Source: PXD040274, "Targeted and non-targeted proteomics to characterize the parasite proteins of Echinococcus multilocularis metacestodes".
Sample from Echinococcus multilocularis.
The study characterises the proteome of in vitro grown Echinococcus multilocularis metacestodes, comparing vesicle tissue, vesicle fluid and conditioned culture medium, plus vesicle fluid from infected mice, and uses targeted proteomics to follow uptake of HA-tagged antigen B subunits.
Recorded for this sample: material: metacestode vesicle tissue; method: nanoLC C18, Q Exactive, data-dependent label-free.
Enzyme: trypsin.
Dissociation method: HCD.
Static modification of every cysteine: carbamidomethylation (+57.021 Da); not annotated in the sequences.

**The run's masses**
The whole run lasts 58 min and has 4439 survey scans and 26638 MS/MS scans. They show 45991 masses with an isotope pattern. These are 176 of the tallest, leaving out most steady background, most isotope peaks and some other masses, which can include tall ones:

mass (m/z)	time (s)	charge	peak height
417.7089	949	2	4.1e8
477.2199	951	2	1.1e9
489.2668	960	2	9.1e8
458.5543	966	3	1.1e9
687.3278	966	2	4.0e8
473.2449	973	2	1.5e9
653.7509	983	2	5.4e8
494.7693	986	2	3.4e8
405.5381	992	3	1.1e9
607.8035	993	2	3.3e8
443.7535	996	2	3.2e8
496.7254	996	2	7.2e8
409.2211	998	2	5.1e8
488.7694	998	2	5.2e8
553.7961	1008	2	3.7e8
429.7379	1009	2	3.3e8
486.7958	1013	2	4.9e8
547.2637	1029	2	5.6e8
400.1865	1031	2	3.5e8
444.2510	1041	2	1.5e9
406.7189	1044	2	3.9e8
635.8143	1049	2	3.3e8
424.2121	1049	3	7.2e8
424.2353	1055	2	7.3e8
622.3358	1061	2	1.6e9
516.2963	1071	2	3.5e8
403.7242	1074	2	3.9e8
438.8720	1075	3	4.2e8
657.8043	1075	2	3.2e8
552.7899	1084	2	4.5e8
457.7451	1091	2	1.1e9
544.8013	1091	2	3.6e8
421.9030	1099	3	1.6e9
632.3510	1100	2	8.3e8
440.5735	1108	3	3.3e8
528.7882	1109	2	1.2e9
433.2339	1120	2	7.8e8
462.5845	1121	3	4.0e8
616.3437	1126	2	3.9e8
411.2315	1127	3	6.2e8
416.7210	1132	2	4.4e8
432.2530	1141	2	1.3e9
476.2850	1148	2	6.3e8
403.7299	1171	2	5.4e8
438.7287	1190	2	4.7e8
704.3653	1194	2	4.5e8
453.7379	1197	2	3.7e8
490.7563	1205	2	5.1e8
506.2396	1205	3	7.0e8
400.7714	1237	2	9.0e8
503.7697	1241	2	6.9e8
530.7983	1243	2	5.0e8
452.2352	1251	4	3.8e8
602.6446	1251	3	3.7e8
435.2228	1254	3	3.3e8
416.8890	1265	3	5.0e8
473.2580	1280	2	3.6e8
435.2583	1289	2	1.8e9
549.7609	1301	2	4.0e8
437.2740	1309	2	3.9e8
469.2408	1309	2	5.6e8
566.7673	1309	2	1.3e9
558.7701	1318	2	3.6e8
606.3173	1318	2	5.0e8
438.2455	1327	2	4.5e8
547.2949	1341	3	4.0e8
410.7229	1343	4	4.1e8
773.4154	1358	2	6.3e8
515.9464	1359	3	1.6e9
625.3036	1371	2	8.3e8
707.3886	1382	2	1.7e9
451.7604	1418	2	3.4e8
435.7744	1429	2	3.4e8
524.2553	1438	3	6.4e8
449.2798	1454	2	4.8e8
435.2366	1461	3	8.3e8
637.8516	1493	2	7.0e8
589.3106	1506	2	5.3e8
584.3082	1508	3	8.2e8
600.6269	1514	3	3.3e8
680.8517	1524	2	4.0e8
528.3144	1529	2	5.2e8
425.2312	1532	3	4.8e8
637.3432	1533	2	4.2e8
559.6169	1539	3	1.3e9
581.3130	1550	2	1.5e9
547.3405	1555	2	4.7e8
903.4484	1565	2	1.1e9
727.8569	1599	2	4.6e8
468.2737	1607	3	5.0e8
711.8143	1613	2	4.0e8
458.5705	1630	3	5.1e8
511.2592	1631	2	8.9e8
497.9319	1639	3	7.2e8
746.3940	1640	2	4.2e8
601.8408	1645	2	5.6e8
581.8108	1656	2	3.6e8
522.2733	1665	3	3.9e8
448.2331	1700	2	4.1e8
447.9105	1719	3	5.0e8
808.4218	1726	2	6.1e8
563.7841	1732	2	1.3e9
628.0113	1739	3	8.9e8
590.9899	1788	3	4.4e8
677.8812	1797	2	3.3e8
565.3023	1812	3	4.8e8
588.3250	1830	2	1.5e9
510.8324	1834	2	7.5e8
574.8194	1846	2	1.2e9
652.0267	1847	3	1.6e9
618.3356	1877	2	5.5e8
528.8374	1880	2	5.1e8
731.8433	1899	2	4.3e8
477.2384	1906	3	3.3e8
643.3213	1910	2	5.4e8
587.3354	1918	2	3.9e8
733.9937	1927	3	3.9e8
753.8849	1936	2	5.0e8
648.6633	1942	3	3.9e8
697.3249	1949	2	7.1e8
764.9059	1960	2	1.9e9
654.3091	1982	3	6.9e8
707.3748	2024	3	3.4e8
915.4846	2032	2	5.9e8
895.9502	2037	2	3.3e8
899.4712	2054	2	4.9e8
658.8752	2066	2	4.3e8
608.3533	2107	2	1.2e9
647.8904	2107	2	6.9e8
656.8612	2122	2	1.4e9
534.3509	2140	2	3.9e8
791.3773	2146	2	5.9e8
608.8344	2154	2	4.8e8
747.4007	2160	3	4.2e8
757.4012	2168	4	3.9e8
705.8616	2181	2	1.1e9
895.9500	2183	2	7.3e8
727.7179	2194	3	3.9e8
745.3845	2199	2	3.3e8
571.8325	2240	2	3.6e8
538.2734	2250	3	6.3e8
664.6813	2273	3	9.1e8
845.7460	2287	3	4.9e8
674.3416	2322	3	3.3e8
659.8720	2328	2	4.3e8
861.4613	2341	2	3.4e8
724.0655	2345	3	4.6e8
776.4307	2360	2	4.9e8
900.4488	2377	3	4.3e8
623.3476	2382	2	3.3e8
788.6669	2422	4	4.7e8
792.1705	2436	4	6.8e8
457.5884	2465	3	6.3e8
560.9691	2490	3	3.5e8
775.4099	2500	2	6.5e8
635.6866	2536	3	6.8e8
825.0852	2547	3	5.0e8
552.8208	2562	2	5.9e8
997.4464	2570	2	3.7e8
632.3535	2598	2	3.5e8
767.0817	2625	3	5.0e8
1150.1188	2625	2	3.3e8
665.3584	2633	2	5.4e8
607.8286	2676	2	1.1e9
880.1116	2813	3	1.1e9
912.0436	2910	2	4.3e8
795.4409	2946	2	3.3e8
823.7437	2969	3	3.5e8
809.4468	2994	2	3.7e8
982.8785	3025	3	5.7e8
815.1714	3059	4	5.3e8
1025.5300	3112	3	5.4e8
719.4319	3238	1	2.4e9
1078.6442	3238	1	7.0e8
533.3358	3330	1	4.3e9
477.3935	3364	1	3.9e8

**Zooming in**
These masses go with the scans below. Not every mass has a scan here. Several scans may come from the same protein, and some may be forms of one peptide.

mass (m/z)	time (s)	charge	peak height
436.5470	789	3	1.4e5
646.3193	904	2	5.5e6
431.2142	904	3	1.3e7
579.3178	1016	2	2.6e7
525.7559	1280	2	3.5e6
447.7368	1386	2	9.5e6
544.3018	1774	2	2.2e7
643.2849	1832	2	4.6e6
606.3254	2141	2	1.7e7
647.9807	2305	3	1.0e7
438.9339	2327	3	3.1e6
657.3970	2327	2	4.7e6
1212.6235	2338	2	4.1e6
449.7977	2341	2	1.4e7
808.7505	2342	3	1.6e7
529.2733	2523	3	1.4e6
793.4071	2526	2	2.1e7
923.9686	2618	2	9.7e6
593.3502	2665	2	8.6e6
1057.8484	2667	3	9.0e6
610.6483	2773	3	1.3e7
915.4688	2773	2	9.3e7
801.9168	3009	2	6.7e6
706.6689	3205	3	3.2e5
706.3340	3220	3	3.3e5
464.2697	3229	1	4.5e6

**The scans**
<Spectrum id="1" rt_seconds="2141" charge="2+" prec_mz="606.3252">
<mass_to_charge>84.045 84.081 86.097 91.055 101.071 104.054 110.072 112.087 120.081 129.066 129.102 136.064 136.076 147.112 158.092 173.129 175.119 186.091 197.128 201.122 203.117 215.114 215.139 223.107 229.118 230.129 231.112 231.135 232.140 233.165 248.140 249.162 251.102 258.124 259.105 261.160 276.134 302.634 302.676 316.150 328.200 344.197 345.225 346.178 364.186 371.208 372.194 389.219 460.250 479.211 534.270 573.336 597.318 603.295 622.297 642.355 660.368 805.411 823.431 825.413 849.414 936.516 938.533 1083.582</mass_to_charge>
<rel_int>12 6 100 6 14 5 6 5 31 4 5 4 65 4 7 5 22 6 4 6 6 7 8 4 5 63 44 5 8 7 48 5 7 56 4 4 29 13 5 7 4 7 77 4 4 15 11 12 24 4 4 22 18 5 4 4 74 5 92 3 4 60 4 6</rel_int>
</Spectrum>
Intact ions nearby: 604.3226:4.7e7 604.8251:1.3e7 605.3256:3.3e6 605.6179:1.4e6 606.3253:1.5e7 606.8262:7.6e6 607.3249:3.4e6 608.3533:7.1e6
Matches: {"QFIYSIDLGR": "secure, 99%"}
From: GDP-L-fucose synthase (EmuJ_000476900, A0A068Y5G1)
Interpreted peaks: imm. Q-NH3 at 84.045, imm. L/I at 86.097, a1 at 101.071, imm. R-NH3 at 112.087, imm. F at 120.081, imm. Y at 136.076, y1-NH3 at 158.092, SI-CO internal at 173.129, y1 at 175.119, SI internal at 201.122, y2-NH3 at 215.114, YS-CO internal at 223.107, ID internal at 229.118, y2 at 232.140, FI-CO internal at 233.165, a2 at 248.140, YS internal at 251.102, b2-H2O at 258.124, b2-NH3 at 259.105, FI internal at 261.160, b2 at 276.134, SID internal at 316.150, y3-NH3 at 328.200, y3 at 345.225, IYS-H2O internal at 346.178, IYS internal at 364.186, b3-H2O at 371.208, b3-NH3 at 372.194, b3 at 389.219, y4 at 460.250, YSID internal at 479.211, b4-H2O at 534.270, y5 at 573.336, parent-H2O^2 at 597.318, y6-H2O at 642.355, y6 at 660.368, y7 at 823.431, b7-H2O at 849.414, y8 at 936.516, y9 at 1083.582

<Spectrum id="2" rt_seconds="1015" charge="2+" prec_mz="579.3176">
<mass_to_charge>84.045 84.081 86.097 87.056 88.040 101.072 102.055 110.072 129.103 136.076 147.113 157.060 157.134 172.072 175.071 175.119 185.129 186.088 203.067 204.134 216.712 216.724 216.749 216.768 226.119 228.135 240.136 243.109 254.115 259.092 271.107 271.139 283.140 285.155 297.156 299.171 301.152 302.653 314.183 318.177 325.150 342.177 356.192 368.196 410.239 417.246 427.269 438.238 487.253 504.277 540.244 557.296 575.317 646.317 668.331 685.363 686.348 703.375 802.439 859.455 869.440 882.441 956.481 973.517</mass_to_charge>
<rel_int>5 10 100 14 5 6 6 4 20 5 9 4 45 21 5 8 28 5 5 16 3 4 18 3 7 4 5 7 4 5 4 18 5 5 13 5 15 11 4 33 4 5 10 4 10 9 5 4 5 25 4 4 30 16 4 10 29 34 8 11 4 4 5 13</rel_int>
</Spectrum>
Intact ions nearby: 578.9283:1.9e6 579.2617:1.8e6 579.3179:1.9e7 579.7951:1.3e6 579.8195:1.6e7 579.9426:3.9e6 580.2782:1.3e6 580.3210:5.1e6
Matches: {"LANGVQASVNGK": "secure, 99%"}
From: Tubulin--tyrosine ligase-like protein 9 (EmuJ_001013400, A0A068YGG9)
Interpreted peaks: imm. Q-NH3 at 84.045, imm. K-NH3 at 84.081, imm. L/I at 86.097, imm. N at 87.056, imm. Q at 101.072, y1-H2O at 129.103, y1 at 147.113, a2 at 157.134, NG internal at 172.072, b2 at 185.129, AN internal at 186.088, y2 at 204.134, VQ internal at 228.135, ANG internal at 243.109, NGV internal at 271.139, GVQ internal at 285.155, b3 at 299.171, y3-NH3 at 301.152, y3 at 318.177, ANGV internal at 342.177, b4 at 356.192, y4 at 417.246, b5-NH3 at 438.238, y10^2 at 487.253, y5 at 504.277, y6-H2O at 557.296, y6 at 575.317, y7-H2O at 685.363, y7-NH3 at 686.348, y7 at 703.375, y8 at 802.439, y9 at 859.455, y10-NH3 at 956.481, y10 at 973.517

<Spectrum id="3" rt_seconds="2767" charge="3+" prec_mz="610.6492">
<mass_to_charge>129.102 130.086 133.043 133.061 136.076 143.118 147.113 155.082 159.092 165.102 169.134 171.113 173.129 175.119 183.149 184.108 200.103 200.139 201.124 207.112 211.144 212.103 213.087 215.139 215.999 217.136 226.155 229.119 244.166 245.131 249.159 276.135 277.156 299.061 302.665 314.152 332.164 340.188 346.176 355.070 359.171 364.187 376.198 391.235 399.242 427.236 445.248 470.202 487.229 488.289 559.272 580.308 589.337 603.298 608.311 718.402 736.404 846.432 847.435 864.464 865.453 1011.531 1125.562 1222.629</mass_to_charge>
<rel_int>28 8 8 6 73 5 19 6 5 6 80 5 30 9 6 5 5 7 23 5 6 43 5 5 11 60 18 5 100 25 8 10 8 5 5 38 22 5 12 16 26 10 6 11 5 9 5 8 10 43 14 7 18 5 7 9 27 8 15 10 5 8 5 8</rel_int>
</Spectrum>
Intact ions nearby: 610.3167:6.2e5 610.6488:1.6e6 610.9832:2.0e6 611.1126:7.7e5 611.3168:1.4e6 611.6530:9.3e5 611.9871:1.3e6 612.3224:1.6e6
Matches: {"LMSLYPNFQFTPFPK": "secure, 99%"}
From: GDP-L-fucose synthase (EmuJ_000476900, A0A068Y5G1)
Interpreted peaks: y1-H2O at 129.102, y1-NH3 at 130.086, imm. Y at 136.076, y1 at 147.113, SL-CO internal at 173.129, PN-CO internal at 184.108, SL internal at 201.124, PN internal at 212.103, a2 at 217.136, y2-H2O at 226.155, y2 at 244.166, b2 at 245.131, LY-CO internal at 249.159, FQ internal at 276.135, LY internal at 277.156, b3-H2O at 314.152, b3 at 332.164, FTP internal at 346.176, PNF internal at 359.171, SLY internal at 364.187, y3 at 391.235, b4-H2O at 427.236, b4 at 445.248, PNFQ internal at 487.229, y4 at 488.289, y5 at 589.337, y10-NH3^2 at 603.298, b5 at 608.311, y6 at 736.404, y7-NH3 at 847.435, y7 at 864.464, y8 at 1011.531, y9 at 1125.562, y10 at 1222.629

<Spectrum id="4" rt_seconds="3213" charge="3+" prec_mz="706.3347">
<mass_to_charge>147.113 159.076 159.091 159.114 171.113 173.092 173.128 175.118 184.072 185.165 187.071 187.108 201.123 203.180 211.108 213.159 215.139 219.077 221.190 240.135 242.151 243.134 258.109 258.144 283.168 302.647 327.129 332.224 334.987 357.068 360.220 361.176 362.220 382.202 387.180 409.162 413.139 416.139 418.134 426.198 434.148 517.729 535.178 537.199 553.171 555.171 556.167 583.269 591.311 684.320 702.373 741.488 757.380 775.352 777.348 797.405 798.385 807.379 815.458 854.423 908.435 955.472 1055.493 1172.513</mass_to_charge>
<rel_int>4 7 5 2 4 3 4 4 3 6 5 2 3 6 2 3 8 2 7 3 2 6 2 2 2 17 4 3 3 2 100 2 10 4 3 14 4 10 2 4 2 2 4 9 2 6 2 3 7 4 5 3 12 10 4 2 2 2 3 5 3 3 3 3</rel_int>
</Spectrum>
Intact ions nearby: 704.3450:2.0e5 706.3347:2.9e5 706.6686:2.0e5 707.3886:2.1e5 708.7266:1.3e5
Matches: {"DAASVIVSAMGCTGLTFDSSK": "probable, 90%"}
From: GDP-L-fucose synthase (EmuJ_000476900, A0A068Y5G1)
Interpreted peaks: y1 at 147.113, a2 at 159.076, b2 at 187.071, b3 at 258.109, b4-H2O at 327.129, b5-H2O at 426.198, y5 at 583.269, y6 at 684.320, y7 at 797.405, y8 at 854.423, y9 at 955.472, y11 at 1172.513

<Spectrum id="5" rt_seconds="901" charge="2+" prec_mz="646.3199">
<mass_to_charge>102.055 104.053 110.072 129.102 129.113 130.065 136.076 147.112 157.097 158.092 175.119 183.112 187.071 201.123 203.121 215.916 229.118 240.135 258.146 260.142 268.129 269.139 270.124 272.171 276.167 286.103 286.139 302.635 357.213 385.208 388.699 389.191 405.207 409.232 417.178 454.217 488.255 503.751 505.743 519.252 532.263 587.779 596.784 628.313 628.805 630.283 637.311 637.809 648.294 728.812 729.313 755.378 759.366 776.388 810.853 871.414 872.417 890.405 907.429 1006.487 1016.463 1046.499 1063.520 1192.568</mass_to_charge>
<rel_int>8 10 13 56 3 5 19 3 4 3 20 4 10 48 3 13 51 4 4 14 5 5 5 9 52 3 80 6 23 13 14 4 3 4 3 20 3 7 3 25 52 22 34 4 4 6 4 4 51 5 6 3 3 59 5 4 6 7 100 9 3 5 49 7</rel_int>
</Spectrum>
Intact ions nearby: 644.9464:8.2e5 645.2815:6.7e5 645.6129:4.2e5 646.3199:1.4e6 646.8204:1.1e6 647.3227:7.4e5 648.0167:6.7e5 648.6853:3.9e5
Matches: {"VEGVMKENETR": "secure, 99%"}
From: Tubulin--tyrosine ligase-like protein 9 (EmuJ_001013400, A0A068YGG9)
Interpreted peaks: imm. E at 102.055, imm. M at 104.053, GV-CO internal at 129.102, imm. R at 129.113, GV internal at 157.097, y1-NH3 at 158.092, y1 at 175.119, EG internal at 187.071, a2 at 201.123, b2 at 229.118, a3 at 258.146, MK internal at 260.142, b3-H2O at 268.129, y2 at 276.167, b3 at 286.139, a4 at 357.213, b4 at 385.208, y6^2 at 388.699, y3 at 405.207, EGVM internal at 417.178, y7^2 at 454.217, VMKE internal at 488.255, y8^2 at 503.751, y4 at 519.252, y9^2 at 532.263, y10-H2O^2 at 587.779, y10^2 at 596.784, y5-H2O at 630.283, parent-H2O^2 at 637.311, parent-NH3^2 at 637.809, y5 at 648.294, b7-H2O at 755.378, y6-NH3 at 759.366, y6 at 776.388, y7-NH3 at 890.405, y7 at 907.429, b9 at 1016.463, y9-NH3 at 1046.499, y9 at 1063.520, y10 at 1192.568

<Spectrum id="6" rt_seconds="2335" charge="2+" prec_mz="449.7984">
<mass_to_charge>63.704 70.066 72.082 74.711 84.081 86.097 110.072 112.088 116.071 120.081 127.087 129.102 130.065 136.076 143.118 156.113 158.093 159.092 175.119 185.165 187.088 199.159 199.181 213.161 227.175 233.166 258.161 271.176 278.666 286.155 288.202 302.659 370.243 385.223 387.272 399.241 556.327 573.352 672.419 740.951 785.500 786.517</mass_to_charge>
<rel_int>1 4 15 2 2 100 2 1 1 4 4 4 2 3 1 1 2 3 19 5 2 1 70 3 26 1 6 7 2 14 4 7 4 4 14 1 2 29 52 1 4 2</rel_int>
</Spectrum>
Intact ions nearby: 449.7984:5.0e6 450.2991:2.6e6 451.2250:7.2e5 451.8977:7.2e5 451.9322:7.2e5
Matches: {"LIVWVLR": "secure, 99%"}
From: GDP-L-fucose synthase (EmuJ_000476900, A0A068Y5G1)
Interpreted peaks: imm. V at 72.082, imm. L/I at 86.097, imm. R-NH3 at 112.088, y1-NH3 at 158.093, imm. W at 159.092, y1 at 175.119, IV-CO internal at 185.165, a2 at 199.181, IV internal at 213.161, b2 at 227.175, VW-CO internal at 258.161, y2-NH3 at 271.176, y4-NH3^2 at 278.666, VW internal at 286.155, y2 at 288.202, y3-NH3 at 370.243, VWV internal at 385.223, y3 at 387.272, IVW internal at 399.241, y4-NH3 at 556.327, y4 at 573.352, y5 at 672.419, y6 at 785.500

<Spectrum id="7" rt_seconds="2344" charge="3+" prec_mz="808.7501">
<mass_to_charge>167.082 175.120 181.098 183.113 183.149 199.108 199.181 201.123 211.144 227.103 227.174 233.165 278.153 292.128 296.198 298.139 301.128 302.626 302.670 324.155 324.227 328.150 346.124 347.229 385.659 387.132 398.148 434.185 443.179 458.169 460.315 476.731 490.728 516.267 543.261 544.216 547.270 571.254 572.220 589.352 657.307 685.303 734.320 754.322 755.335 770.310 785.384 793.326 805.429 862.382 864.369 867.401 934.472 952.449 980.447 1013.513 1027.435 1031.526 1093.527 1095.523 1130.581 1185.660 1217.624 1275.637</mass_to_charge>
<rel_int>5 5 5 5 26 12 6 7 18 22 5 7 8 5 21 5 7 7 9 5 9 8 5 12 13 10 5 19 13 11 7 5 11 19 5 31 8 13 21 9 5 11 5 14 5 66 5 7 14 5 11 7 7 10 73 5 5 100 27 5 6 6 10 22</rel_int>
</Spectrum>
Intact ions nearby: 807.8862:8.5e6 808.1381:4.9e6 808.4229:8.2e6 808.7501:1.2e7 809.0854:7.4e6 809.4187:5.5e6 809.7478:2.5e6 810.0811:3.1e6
Matches: {"HYDQPEPIILSVPETDEISIK via the M+1 peak": "secure, 99%"}
From: GDP-L-fucose synthase (EmuJ_000476900, A0A068Y5G1)
Interpreted peaks: LS-H2O internal at 183.113, PI-CO internal at 183.149, PE-CO internal at 199.108, II-CO internal at 199.181, LS internal at 201.123, PI internal at 211.144, PE internal at 227.103, II internal at 227.174, b2 at 301.128, PEP internal at 324.155, PII internal at 324.227, PET internal at 328.150, ETD internal at 346.124, y3 at 347.229, b6^2 at 385.659, b3-H2O at 398.148, b7^2 at 434.185, PETD internal at 443.179, y4 at 460.315, b8^2 at 490.728, y9^2 at 516.267, b4 at 544.216, b9^2 at 547.270, PETDE internal at 572.220, y5 at 589.352, PETDEI internal at 685.303, b6 at 770.310, y7 at 805.429, y8 at 934.472, a8 at 952.449, b8 at 980.447, y9-H2O at 1013.513, y9 at 1031.526, b9 at 1093.527, y11 at 1217.624, b11-H2O at 1275.637

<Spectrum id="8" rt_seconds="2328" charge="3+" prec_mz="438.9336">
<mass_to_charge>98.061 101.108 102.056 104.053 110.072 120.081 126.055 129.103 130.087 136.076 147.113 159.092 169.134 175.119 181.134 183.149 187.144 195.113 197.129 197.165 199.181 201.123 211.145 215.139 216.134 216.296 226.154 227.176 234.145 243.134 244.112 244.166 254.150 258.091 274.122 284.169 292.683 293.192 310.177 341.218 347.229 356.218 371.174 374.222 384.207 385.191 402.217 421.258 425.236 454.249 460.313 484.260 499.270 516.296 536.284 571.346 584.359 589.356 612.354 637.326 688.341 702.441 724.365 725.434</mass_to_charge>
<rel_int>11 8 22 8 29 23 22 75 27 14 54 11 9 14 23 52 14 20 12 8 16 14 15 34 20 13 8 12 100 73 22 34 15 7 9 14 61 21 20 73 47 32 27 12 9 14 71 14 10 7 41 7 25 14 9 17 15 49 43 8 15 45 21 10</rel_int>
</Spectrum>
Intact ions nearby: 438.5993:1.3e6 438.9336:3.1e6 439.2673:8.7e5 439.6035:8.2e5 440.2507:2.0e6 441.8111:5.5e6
Matches: {"KICPILELLSK via the M+1 peak": "secure, 99%"}
From: Tubulin--tyrosine ligase-like protein 9 (EmuJ_001013400, A0A068YGG9)
Interpreted peaks: a1 at 101.108, imm. E at 102.056, y1-H2O at 129.103, y1-NH3 at 130.087, y1 at 147.113, y2-H2O at 216.134, y2 at 234.145, y3 at 347.229, ILE internal at 356.218, ICP internal at 371.174, a3 at 374.222, b3-H2O at 384.207, b3-NH3 at 385.191, b3 at 402.217, y4 at 460.313, ICPI internal at 484.260, b4 at 499.270, y5-H2O at 571.346, a5 at 584.359, y5 at 589.356, b5 at 612.354, y6 at 702.441, b6 at 725.434

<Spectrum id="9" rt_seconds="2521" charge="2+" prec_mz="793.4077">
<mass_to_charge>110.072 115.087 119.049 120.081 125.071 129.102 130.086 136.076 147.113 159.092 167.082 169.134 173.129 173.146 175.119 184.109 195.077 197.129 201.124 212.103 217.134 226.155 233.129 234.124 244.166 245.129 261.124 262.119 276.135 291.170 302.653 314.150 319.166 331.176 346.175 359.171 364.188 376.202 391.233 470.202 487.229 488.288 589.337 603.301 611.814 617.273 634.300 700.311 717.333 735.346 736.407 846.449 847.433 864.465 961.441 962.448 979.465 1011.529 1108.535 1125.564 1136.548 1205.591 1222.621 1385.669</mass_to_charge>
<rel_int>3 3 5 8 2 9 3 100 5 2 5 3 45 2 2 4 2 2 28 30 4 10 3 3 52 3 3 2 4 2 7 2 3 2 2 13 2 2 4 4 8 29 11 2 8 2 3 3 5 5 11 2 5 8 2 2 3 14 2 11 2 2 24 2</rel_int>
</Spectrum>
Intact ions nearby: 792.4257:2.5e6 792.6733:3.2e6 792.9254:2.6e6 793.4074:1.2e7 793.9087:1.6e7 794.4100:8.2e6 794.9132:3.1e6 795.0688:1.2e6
Against scan 3, the neutral mass is about 244.12 Da lighter. Shared peaks include scan 3's y3, y4, y5, y6, y7, y8, y9 and y10. Moved by the same mass: scan 3's b4 to 201.124 (b2 here), b5 to 364.188 (b3 here).
Matches: {"SLYPNFQFTPFPK": "secure, 99%"}
From: GDP-L-fucose synthase (EmuJ_000476900, A0A068Y5G1)
Interpreted peaks: imm. F at 120.081, y1-H2O at 129.102, y1-NH3 at 130.086, imm. Y at 136.076, y1 at 147.113, a2 at 173.129, PN-CO internal at 184.109, b2 at 201.124, PN internal at 212.103, PF-CO internal at 217.134, y2-H2O at 226.155, YP-CO internal at 233.129, NF-CO internal at 234.124, y2 at 244.166, PF internal at 245.129, YP internal at 261.124, NF internal at 262.119, FQ internal at 276.135, b3-H2O at 346.175, PNF internal at 359.171, b3 at 364.188, y3 at 391.233, PNFQ internal at 487.229, y4 at 488.288, y5 at 589.337, y10-NH3^2 at 603.301, y10^2 at 611.814, PNFQF internal at 634.300, PNFQFT internal at 735.346, y6 at 736.407, y7-H2O at 846.449, y7-NH3 at 847.433, y7 at 864.465, b8-H2O at 979.465, y8 at 1011.529, y9-NH3 at 1108.535, y9 at 1125.564, y10-NH3 at 1205.591, y10 at 1222.621, y11 at 1385.669

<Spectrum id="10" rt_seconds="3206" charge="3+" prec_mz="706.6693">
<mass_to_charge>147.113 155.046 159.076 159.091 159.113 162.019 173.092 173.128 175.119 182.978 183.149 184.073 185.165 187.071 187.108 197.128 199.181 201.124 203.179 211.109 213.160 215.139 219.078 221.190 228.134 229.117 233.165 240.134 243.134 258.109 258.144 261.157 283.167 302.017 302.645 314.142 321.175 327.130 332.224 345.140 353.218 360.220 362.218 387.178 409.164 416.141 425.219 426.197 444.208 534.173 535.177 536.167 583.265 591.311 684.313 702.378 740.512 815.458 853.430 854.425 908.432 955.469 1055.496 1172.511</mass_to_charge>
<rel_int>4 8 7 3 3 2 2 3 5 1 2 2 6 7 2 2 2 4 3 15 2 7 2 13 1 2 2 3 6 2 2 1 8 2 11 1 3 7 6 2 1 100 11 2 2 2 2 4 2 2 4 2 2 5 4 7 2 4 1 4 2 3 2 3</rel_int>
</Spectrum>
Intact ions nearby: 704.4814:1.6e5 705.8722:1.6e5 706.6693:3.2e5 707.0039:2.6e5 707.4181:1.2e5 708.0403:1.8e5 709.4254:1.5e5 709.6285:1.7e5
Matches: {"DAASVIVSAMGCTGLTFDSSK via the M+1 peak": "secure, 99%"}
From: GDP-L-fucose synthase (EmuJ_000476900, A0A068Y5G1)
Interpreted peaks: y1 at 147.113, a2 at 159.076, b2 at 187.071, b3 at 258.109, y3 at 321.175, b4-H2O at 327.130, b4 at 345.140, b5-H2O at 426.197, b5 at 444.208, y5 at 583.265, y6 at 684.313, y8 at 854.425, y9 at 955.469, y11 at 1172.511

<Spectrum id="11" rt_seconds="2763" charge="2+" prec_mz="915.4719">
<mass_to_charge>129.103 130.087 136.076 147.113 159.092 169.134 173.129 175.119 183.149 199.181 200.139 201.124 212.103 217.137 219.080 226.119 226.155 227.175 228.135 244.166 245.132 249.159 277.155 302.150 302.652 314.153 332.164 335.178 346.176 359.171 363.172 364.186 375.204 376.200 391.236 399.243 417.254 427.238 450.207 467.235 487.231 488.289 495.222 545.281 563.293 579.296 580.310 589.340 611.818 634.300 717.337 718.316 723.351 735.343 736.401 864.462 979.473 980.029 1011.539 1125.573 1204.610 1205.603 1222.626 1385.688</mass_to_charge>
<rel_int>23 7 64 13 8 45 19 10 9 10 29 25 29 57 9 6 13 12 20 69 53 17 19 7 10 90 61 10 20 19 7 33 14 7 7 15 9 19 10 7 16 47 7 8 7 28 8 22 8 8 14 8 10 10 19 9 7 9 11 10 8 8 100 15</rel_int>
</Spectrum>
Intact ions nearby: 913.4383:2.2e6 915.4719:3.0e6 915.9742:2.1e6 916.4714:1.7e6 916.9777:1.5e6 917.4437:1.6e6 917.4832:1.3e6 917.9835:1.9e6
Same neutral mass as scan 3, at another charge and at about the same time. The peaks in common include scan 3's y3, y4, y5, y6, y7, y8, y9 and y10.
Matches: {"LMSLYPNFQFTPFPK": "secure, 99%"}
From: GDP-L-fucose synthase (EmuJ_000476900, A0A068Y5G1)
Interpreted peaks: y1-H2O at 129.103, y1-NH3 at 130.087, imm. Y at 136.076, y1 at 147.113, SL-CO internal at 173.129, SL internal at 201.124, PN internal at 212.103, a2 at 217.137, MS internal at 219.080, y2-H2O at 226.155, y2 at 244.166, b2 at 245.132, LY-CO internal at 249.159, LY internal at 277.155, b3-H2O at 314.153, b3 at 332.164, FTP internal at 346.176, PNF internal at 359.171, SLY internal at 364.186, y3 at 391.236, b4-H2O at 427.238, PNFQ internal at 487.231, y4 at 488.289, y9^2 at 563.293, y5 at 589.340, y10^2 at 611.818, PNFQF internal at 634.300, PNFQFT internal at 735.343, y6 at 736.401, y7 at 864.462, y8 at 1011.539, y9 at 1125.573, y10-H2O at 1204.610, y10-NH3 at 1205.603, y10 at 1222.626, y11 at 1385.688

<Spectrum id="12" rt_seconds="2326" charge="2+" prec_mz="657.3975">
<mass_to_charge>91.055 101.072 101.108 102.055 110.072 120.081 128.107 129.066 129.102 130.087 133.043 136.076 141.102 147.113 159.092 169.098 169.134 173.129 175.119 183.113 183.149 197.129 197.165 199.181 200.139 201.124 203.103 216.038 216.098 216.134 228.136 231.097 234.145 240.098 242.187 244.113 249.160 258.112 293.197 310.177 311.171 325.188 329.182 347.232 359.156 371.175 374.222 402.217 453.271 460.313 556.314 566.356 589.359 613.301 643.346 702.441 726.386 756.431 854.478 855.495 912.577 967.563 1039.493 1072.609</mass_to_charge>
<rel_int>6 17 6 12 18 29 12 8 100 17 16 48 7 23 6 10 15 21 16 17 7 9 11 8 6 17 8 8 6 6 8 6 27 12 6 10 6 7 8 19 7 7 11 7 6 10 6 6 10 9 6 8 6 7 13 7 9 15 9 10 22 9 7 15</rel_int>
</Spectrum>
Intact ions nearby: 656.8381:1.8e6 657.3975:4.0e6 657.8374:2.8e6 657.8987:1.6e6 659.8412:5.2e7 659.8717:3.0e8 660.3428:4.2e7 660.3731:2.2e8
Matches: {"KICPILELLSK": "secure, 99%"}
From: Tubulin--tyrosine ligase-like protein 9 (EmuJ_001013400, A0A068YGG9)
Interpreted peaks: a1 at 101.108, imm. E at 102.055, y1-H2O at 129.102, y1-NH3 at 130.087, imm. C(cam) at 133.043, y1 at 147.113, y2-H2O at 216.134, y2 at 234.145, b2 at 242.187, y3 at 347.232, ICP internal at 371.175, a3 at 374.222, b3 at 402.217, PILE internal at 453.271, y4 at 460.313, PILEL internal at 566.356, y5 at 589.359, y6 at 702.441, b7 at 854.478, y8 at 912.577, b8 at 967.563, y9 at 1072.609
Likely interfering peptide: VTEQVLSFVYK/2 at m/z 656.86, with b2 at 201.124, y2 at 310.177, y4 at 556.314, y5 at 643.346, y6 at 756.431, y7 at 855.495

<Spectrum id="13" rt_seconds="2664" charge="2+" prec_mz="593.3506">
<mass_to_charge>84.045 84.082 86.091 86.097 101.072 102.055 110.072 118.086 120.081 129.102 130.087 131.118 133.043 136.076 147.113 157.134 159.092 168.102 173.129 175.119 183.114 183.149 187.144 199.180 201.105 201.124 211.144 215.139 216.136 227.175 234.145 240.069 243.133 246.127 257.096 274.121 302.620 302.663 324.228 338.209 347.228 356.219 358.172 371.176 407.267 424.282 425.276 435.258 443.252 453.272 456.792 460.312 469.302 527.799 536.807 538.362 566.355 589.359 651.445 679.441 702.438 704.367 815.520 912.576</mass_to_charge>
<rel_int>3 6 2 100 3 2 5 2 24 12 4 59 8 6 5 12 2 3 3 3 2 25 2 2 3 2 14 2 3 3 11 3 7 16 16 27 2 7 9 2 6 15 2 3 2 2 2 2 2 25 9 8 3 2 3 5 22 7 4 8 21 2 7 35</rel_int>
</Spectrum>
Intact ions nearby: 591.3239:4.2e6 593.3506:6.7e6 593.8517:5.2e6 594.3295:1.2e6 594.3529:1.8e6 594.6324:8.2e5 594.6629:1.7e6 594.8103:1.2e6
Against scan 12, this peptide measures about 128.09 Da lighter. The peaks in common include that scan's y1, y2, y3, y4, y5, y6 and y8. Shifted by that mass: scan 12's b3 to 274.121 (b2 here).
Matches: {"ICPILELLSK": "secure, 99%"}
From: Tubulin--tyrosine ligase-like protein 9 (EmuJ_001013400, A0A068YGG9)
Interpreted peaks: imm. E-H2O at 84.045, imm. K-NH3 at 84.082, imm. L/I at 86.097, imm. E at 102.055, y1-H2O at 129.102, y1-NH3 at 130.087, imm. C(cam) at 133.043, y1 at 147.113, LS-CO internal at 173.129, LS-H2O internal at 183.114, PI-CO internal at 183.149, IL-CO internal at 199.180, LS internal at 201.124, PI internal at 211.144, LE-CO internal at 215.139, y2-H2O at 216.136, IL internal at 227.175, y2 at 234.145, LE internal at 243.133, a2 at 246.127, b2 at 274.121, PIL internal at 324.228, ILE-H2O internal at 338.209, y3 at 347.228, ILE internal at 356.219, b3 at 371.176, ELLS internal at 443.252, PILE internal at 453.272, y8^2 at 456.792, y4 at 460.312, ILEL internal at 469.302, y9-H2O^2 at 527.799, y9^2 at 536.807, PILEL internal at 566.355, y5 at 589.359, PILELL internal at 679.441, y6 at 702.438, y7 at 815.520, y8 at 912.576

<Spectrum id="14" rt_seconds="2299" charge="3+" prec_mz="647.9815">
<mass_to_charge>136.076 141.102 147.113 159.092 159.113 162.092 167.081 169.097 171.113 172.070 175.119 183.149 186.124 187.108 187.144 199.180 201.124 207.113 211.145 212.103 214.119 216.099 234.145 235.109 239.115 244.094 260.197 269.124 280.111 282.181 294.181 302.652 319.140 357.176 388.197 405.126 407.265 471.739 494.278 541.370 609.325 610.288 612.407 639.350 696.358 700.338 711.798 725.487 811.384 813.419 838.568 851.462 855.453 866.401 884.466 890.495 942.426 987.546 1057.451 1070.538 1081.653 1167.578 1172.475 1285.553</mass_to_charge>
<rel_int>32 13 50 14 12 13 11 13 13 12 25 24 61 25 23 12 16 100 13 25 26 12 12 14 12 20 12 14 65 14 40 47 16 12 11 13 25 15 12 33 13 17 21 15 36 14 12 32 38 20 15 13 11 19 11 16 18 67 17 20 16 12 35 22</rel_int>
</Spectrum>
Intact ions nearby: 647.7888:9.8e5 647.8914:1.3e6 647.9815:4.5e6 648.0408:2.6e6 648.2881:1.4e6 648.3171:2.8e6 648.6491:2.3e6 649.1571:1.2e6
Matches: {"LPNGFKIDDMDSSDLFK": "secure, 99%"}
From: Tubulin--tyrosine ligase-like protein 9 (EmuJ_001013400, A0A068YGG9)
Interpreted peaks: y1 at 147.113, a2 at 183.149, b2 at 211.145, PNG internal at 269.124, y2 at 294.181, NGF internal at 319.140, DSSD internal at 405.126, y3 at 407.265, y5 at 609.325, y16^3 at 610.288, y6 at 696.358, y7 at 811.384, y15^2 at 866.401, y8 at 942.426, y9 at 1057.451, y10 at 1172.475, y11 at 1285.553

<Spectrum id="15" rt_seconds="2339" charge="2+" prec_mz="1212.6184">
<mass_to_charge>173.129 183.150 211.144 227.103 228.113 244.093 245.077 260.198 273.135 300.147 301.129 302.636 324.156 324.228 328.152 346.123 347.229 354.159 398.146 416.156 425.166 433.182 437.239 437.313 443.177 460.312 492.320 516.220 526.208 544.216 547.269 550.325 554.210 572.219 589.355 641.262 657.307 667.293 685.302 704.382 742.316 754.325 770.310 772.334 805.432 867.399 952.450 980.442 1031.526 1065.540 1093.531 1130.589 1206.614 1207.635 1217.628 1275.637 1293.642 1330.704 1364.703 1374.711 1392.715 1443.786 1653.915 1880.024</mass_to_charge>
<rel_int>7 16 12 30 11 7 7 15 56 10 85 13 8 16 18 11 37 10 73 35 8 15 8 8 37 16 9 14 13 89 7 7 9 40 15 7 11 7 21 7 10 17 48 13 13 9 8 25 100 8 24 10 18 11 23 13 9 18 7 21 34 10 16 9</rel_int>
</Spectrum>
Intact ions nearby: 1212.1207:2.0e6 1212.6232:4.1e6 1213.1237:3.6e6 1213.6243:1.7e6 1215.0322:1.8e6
Matches: {"HYDQPEPIILSVPETDEISIK via the M+1 peak": "secure, 99%"}
From: GDP-L-fucose synthase (EmuJ_000476900, A0A068Y5G1)
Interpreted peaks: PI-CO internal at 183.150, PI internal at 211.144, PE internal at 227.103, DQ internal at 244.093, DE internal at 245.077, y2 at 260.198, a2 at 273.135, b2 at 301.129, PEP internal at 324.156, PII internal at 324.228, PET internal at 328.152, ETD internal at 346.123, y3 at 347.229, b3-H2O at 398.146, b3 at 416.156, PEPI internal at 437.239, PIIL internal at 437.313, PETD internal at 443.177, y4 at 460.312, a4 at 516.220, b4-H2O at 526.208, b4 at 544.216, PEPII internal at 550.325, PETDE internal at 572.219, y5 at 589.355, b5 at 641.262, PETDEI internal at 685.302, y6 at 704.382, a6 at 742.316, b6 at 770.310, y7 at 805.432, a8 at 952.450, b8 at 980.442, y9 at 1031.526, a9 at 1065.540, b9 at 1093.531, y10 at 1130.589, b10 at 1206.614, y11 at 1217.628, b11-H2O at 1275.637, b11 at 1293.642, y12 at 1330.704, b12-H2O at 1374.711, b12 at 1392.715, y13 at 1443.786, y15 at 1653.915, y17 at 1880.024

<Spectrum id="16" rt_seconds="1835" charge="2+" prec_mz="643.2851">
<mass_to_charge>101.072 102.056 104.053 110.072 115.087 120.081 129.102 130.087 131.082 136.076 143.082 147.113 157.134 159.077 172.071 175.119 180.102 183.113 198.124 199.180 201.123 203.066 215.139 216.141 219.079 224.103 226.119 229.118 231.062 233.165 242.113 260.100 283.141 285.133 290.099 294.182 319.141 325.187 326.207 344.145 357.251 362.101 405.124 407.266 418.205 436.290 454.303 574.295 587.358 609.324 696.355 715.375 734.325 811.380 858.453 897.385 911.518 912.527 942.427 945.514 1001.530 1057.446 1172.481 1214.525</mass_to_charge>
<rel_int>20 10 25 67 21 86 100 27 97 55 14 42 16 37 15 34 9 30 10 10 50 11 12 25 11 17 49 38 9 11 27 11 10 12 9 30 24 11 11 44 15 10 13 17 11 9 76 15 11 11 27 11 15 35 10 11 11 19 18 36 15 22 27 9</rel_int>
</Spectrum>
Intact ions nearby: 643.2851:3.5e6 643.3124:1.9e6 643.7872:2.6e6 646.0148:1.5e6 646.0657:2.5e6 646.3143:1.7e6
Compared with scan 14, the neutral mass is about 656.37 Da lighter. Recurring here: that scan's y2, y3, y5, y6, y7, y8, y9 and y10.
Matches: {"IDDMDSSDLFK": "secure, 99%"}
From: Tubulin--tyrosine ligase-like protein 9 (EmuJ_001013400, A0A068YGG9)
Interpreted peaks: imm. M at 104.053, imm. F at 120.081, y1-H2O at 129.102, y1-NH3 at 130.087, y1 at 147.113, a2 at 201.123, b2 at 229.118, DSS internal at 290.099, y2 at 294.182, b3 at 344.145, DDM internal at 362.101, DSSD internal at 405.124, y3 at 407.266, y5 at 609.324, y6 at 696.355, y7 at 811.380, y8 at 942.427, y9 at 1057.446, y10 at 1172.481

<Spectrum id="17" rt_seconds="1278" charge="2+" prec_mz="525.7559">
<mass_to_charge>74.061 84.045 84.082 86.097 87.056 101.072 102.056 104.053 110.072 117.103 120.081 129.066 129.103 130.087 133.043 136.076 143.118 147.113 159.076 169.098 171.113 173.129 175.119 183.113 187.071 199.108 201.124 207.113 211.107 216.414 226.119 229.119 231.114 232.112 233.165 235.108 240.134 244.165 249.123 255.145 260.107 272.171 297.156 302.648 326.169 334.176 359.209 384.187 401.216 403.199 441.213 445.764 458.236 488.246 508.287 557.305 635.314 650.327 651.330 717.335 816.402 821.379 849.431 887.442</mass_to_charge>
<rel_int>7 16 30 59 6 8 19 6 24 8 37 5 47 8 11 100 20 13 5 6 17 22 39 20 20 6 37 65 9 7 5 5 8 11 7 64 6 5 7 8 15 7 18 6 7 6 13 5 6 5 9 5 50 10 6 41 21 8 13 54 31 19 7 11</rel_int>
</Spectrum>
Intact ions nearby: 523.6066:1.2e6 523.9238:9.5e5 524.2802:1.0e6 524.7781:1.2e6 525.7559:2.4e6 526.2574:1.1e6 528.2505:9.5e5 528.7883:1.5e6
Matches: {"YAVCVGPER": "secure, 99%"}
From: Large ribosomal subunit protein eL36 (EmuJ_001035500, A0A068YKE8)
Interpreted peaks: imm. E-H2O at 84.045, imm. E at 102.056, imm. C(cam) at 133.043, imm. Y at 136.076, AV-CO internal at 143.118, AV internal at 171.113, y1 at 175.119, a2 at 207.113, VC-CO internal at 232.112, b2 at 235.108, VC internal at 260.107, b3 at 334.176, y3-NH3 at 384.187, y3 at 401.216, y4-NH3 at 441.213, y4 at 458.236, y5 at 557.305, y6 at 717.335, y7 at 816.402, y8 at 887.442

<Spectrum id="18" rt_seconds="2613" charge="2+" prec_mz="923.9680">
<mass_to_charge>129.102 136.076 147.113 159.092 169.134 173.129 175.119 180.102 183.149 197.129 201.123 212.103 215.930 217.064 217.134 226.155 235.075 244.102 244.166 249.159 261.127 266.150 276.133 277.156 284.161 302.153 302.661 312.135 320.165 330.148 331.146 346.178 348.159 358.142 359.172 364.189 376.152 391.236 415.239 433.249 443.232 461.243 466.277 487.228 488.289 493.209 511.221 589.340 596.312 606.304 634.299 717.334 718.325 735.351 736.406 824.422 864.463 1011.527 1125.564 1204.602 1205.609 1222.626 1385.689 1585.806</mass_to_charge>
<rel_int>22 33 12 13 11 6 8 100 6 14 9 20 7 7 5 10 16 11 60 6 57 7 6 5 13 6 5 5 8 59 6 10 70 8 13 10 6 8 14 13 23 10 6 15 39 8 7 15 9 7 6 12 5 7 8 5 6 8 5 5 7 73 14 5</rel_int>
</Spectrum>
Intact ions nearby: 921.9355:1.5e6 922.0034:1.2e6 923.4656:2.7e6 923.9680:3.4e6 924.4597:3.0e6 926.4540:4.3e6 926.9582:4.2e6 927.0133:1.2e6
Matches: {"LM[Oxidation]SLYPNFQFTPFPK via the M+1 peak": "secure, 99%"}
From: GDP-L-fucose synthase (EmuJ_000476900, A0A068Y5G1)
Interpreted peaks: y1-H2O at 129.102, imm. Y at 136.076, y1 at 147.113, SL-CO internal at 173.129, b2-CH4SO at 197.129, SL internal at 201.123, PN internal at 212.103, M[Oxidation]S-H2O internal at 217.064, y2-H2O at 226.155, M[Oxidation]S internal at 235.075, y2 at 244.166, LY-CO internal at 249.159, b2 at 261.127, FQ internal at 276.133, LY internal at 277.156, b3-CH4SO at 284.161, a3 at 320.165, b3-H2O at 330.148, FTP internal at 346.178, b3 at 348.159, PNF internal at 359.172, SLY internal at 364.189, y3 at 391.236, a4 at 433.249, b4-H2O at 443.232, b4 at 461.243, PNFQ internal at 487.228, y4 at 488.289, M[Oxidation]SLY internal at 511.221, y5 at 589.340, PNFQF internal at 634.299, PNFQFT internal at 735.351, y6 at 736.406, y7 at 864.463, y8 at 1011.527, y9 at 1125.564, y10-NH3 at 1205.609, y10 at 1222.626, y11 at 1385.689, y13 at 1585.806

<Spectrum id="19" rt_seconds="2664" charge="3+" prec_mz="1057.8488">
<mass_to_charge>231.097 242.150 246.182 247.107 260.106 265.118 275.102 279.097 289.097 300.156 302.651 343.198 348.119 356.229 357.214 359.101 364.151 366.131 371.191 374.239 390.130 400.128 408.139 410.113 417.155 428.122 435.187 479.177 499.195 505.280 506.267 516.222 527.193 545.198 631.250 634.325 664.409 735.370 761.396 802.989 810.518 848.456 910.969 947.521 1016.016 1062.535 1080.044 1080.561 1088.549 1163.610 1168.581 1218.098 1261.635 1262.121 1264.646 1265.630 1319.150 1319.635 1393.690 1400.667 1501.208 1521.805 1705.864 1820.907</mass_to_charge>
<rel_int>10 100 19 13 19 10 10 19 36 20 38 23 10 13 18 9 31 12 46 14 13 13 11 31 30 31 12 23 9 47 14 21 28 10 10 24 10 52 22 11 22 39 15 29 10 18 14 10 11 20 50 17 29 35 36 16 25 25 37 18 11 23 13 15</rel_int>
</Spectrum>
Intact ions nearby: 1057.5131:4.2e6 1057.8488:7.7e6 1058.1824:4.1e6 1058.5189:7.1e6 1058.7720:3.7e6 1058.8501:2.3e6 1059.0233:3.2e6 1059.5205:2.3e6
Matches: {"AVAEYDSVCQQVDALKETTDVITEMQVK via the M+1 peak": "secure, 99%"}
From: Tubulin--tyrosine ligase-like protein 9 (EmuJ_001013400, A0A068YGG9)
Interpreted peaks: ET internal at 231.097, b3 at 242.150, y2 at 246.182, VC internal at 260.106, YD internal at 279.097, CQ internal at 289.097, VAE internal at 300.156, a4 at 343.198, YDS-H2O internal at 348.119, y3-H2O at 356.229, y3-NH3 at 357.214, AEY internal at 364.151, YDS internal at 366.131, b4 at 371.191, y3 at 374.239, EYD-H2O internal at 390.130, EYD internal at 408.139, CQQ internal at 417.155, AEYD internal at 479.177, y4 at 505.280, VCQQ internal at 516.222, y5 at 634.325, y6 at 735.370, y13^2 at 761.396, y7 at 848.456, y16^2 at 910.969, y8 at 947.521, y18-NH3^2 at 1016.016, y9 at 1062.535, y19-NH3^2 at 1080.044, y19^2 at 1088.549, y10 at 1163.610, y20^2 at 1168.581, y21^2 at 1218.098, y22^2 at 1261.635, y11 at 1264.646, y23^2 at 1319.150, y12 at 1393.690, y24^2 at 1400.667, y13 at 1521.805, y16 at 1820.907

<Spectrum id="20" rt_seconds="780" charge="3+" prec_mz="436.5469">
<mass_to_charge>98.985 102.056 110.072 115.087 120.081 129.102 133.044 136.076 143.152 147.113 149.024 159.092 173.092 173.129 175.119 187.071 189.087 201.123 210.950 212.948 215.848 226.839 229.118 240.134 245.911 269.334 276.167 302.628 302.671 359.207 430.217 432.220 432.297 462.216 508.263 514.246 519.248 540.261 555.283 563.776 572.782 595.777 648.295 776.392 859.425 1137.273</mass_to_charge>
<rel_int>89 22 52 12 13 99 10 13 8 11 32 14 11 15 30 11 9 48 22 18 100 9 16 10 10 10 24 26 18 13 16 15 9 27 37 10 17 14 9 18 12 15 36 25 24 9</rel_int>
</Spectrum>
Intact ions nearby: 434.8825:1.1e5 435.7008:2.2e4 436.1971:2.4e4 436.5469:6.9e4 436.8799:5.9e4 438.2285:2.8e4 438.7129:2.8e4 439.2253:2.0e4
Compared with scan 5, the neutral mass is about 15.99 Da heavier. The peaks in common include that scan's b2, y1, y2, y4, y5 and y6. Moved by the same mass, divided by the ion's charge: scan 5's y7^2 to 462.216, y9^2 to 540.261.
Matches: {"VEGVM[Oxidation]KENETR": "secure, 99%"}
From: Tubulin--tyrosine ligase-like protein 9 (EmuJ_001013400, A0A068YGG9)
Interpreted peaks: imm. E at 102.056, y1 at 175.119, a2 at 201.123, b2 at 229.118, y2 at 276.167, y7-CH4SO^2 at 430.217, y7^2 at 462.216, y9-CH4SO^2 at 508.263, y4 at 519.248, y9^2 at 540.261, y10-H2O^2 at 595.777, y5 at 648.295, y6 at 776.392, y7-CH4SO at 859.425

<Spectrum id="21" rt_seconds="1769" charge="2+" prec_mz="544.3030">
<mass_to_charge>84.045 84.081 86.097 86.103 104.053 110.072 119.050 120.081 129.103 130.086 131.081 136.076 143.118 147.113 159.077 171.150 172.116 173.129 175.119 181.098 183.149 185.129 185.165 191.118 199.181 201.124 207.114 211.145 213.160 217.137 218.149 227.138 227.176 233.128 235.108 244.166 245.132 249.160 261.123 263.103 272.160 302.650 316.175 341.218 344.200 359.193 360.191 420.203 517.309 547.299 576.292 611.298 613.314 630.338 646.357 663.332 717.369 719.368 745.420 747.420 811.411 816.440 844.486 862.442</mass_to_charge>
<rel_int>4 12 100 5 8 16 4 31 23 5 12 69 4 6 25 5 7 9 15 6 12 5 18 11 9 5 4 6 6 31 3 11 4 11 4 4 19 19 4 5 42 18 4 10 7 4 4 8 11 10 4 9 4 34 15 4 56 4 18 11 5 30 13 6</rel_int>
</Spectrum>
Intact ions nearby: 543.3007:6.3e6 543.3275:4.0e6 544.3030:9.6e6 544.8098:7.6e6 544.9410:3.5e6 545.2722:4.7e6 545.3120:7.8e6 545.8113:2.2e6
Matches: {"SALVSPLGGMR": "secure, 99%"}
From: Tubulin--tyrosine ligase-like protein 9 (EmuJ_001013400, A0A068YGG9)
Interpreted peaks: imm. L/I at 86.097, imm. M at 104.053, a2 at 131.081, b2 at 159.077, y1 at 175.119, a3 at 244.166, b3 at 272.160, y7^2 at 359.193, y4 at 420.203, y6-NH3 at 613.314, y6 at 630.338, y7 at 717.369, y8 at 816.440

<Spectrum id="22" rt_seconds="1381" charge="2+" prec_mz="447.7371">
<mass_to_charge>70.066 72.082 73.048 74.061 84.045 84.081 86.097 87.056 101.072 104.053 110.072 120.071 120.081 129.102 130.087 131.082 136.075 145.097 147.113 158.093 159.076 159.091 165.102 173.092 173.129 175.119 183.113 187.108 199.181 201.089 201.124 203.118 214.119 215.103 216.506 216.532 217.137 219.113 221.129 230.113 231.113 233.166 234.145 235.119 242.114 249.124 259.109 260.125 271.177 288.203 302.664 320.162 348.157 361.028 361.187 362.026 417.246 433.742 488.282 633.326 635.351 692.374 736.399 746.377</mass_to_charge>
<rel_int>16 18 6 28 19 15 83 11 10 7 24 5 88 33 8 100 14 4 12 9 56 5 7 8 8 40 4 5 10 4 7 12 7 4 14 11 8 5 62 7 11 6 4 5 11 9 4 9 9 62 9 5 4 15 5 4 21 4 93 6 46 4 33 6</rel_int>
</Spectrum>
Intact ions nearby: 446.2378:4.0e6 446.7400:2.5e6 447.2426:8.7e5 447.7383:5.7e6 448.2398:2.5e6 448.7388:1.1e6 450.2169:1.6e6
Matches: {"SATFAELR": "secure, 99%"}
From: Tubulin--tyrosine ligase-like protein 9 (EmuJ_001013400, A0A068YGG9)
Interpreted peaks: imm. T at 74.061, imm. E-H2O at 84.045, imm. L/I at 86.097, imm. F at 120.081, a2 at 131.082, AT-CO internal at 145.097, y1-NH3 at 158.093, b2 at 159.076, AT internal at 173.092, y1 at 175.119, FA internal at 219.113, TF-CO internal at 221.129, TF-H2O internal at 231.113, b3-H2O at 242.114, TF internal at 249.124, b3 at 260.125, y2-NH3 at 271.177, y2 at 288.203, ATF internal at 320.162, FAE internal at 348.157, y3 at 417.246, y4 at 488.282, y5 at 635.351, y6 at 736.399

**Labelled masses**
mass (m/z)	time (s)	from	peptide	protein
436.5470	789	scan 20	VEGVM[Oxidation]KENETR	Tubulin--tyrosine ligase-like protein 9 (A0A068YGG9)
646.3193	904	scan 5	VEGVMKENETR	Tubulin--tyrosine ligase-like protein 9 (A0A068YGG9)
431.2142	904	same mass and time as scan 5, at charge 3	VEGVMKENETR	Tubulin--tyrosine ligase-like protein 9 (A0A068YGG9)
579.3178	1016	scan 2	LANGVQASVNGK	Tubulin--tyrosine ligase-like protein 9 (A0A068YGG9)
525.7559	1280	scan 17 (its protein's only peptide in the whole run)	YAVCVGPER	Large ribosomal subunit protein eL36 (A0A068YKE8) (rests on one peptide)
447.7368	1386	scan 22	SATFAELR	Tubulin--tyrosine ligase-like protein 9 (A0A068YGG9)
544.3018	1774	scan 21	SALVSPLGGMR	Tubulin--tyrosine ligase-like protein 9 (A0A068YGG9)
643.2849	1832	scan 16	IDDMDSSDLFK	Tubulin--tyrosine ligase-like protein 9 (A0A068YGG9)
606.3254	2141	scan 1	QFIYSIDLGR	GDP-L-fucose synthase (A0A068Y5G1)
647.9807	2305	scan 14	LPNGFKIDDMDSSDLFK	Tubulin--tyrosine ligase-like protein 9 (A0A068YGG9)
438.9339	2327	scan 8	KICPILELLSK via the M+1 peak	Tubulin--tyrosine ligase-like protein 9 (A0A068YGG9)
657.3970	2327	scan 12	KICPILELLSK	Tubulin--tyrosine ligase-like protein 9 (A0A068YGG9)
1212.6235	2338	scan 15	HYDQPEPIILSVPETDEISIK via the M+1 peak	GDP-L-fucose synthase (A0A068Y5G1)
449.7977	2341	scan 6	LIVWVLR	GDP-L-fucose synthase (A0A068Y5G1)
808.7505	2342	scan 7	HYDQPEPIILSVPETDEISIK via the M+1 peak	GDP-L-fucose synthase (A0A068Y5G1)
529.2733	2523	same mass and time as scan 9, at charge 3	SLYPNFQFTPFPK	GDP-L-fucose synthase (A0A068Y5G1)
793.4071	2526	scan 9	SLYPNFQFTPFPK	GDP-L-fucose synthase (A0A068Y5G1)
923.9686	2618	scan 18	LM[Oxidation]SLYPNFQFTPFPK via the M+1 peak	GDP-L-fucose synthase (A0A068Y5G1)
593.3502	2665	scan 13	ICPILELLSK	Tubulin--tyrosine ligase-like protein 9 (A0A068YGG9)
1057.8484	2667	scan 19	AVAEYDSVCQQVDALKETTDVITEMQVK via the M+1 peak	Tubulin--tyrosine ligase-like protein 9 (A0A068YGG9)
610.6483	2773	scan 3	LMSLYPNFQFTPFPK	GDP-L-fucose synthase (A0A068Y5G1)
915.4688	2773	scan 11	LMSLYPNFQFTPFPK	GDP-L-fucose synthase (A0A068Y5G1)
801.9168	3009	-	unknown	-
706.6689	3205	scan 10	DAASVIVSAMGCTGLTFDSSK via the M+1 peak	GDP-L-fucose synthase (A0A068Y5G1)
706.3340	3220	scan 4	DAASVIVSAMGCTGLTFDSSK	GDP-L-fucose synthase (A0A068Y5G1)
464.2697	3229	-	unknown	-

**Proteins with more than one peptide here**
- Scans 1, 3, 4, 6, 7, 9, 10, 11, 15 and 18: 6 peptides of GDP-L-fucose synthase (EmuJ_000476900, A0A068Y5G1). These scans cover residues 231-289 and 303-317 of its 397 residues.
- Scans 2, 5, 8, 12, 13, 14, 16, 19, 20, 21 and 22: 9 peptides of Tubulin--tyrosine ligase-like protein 9 (EmuJ_001013400, A0A068YGG9). These scans cover residues 418-456, 471-481, 514-530, 539-550, 556-563 and 577-587 of its 910 residues.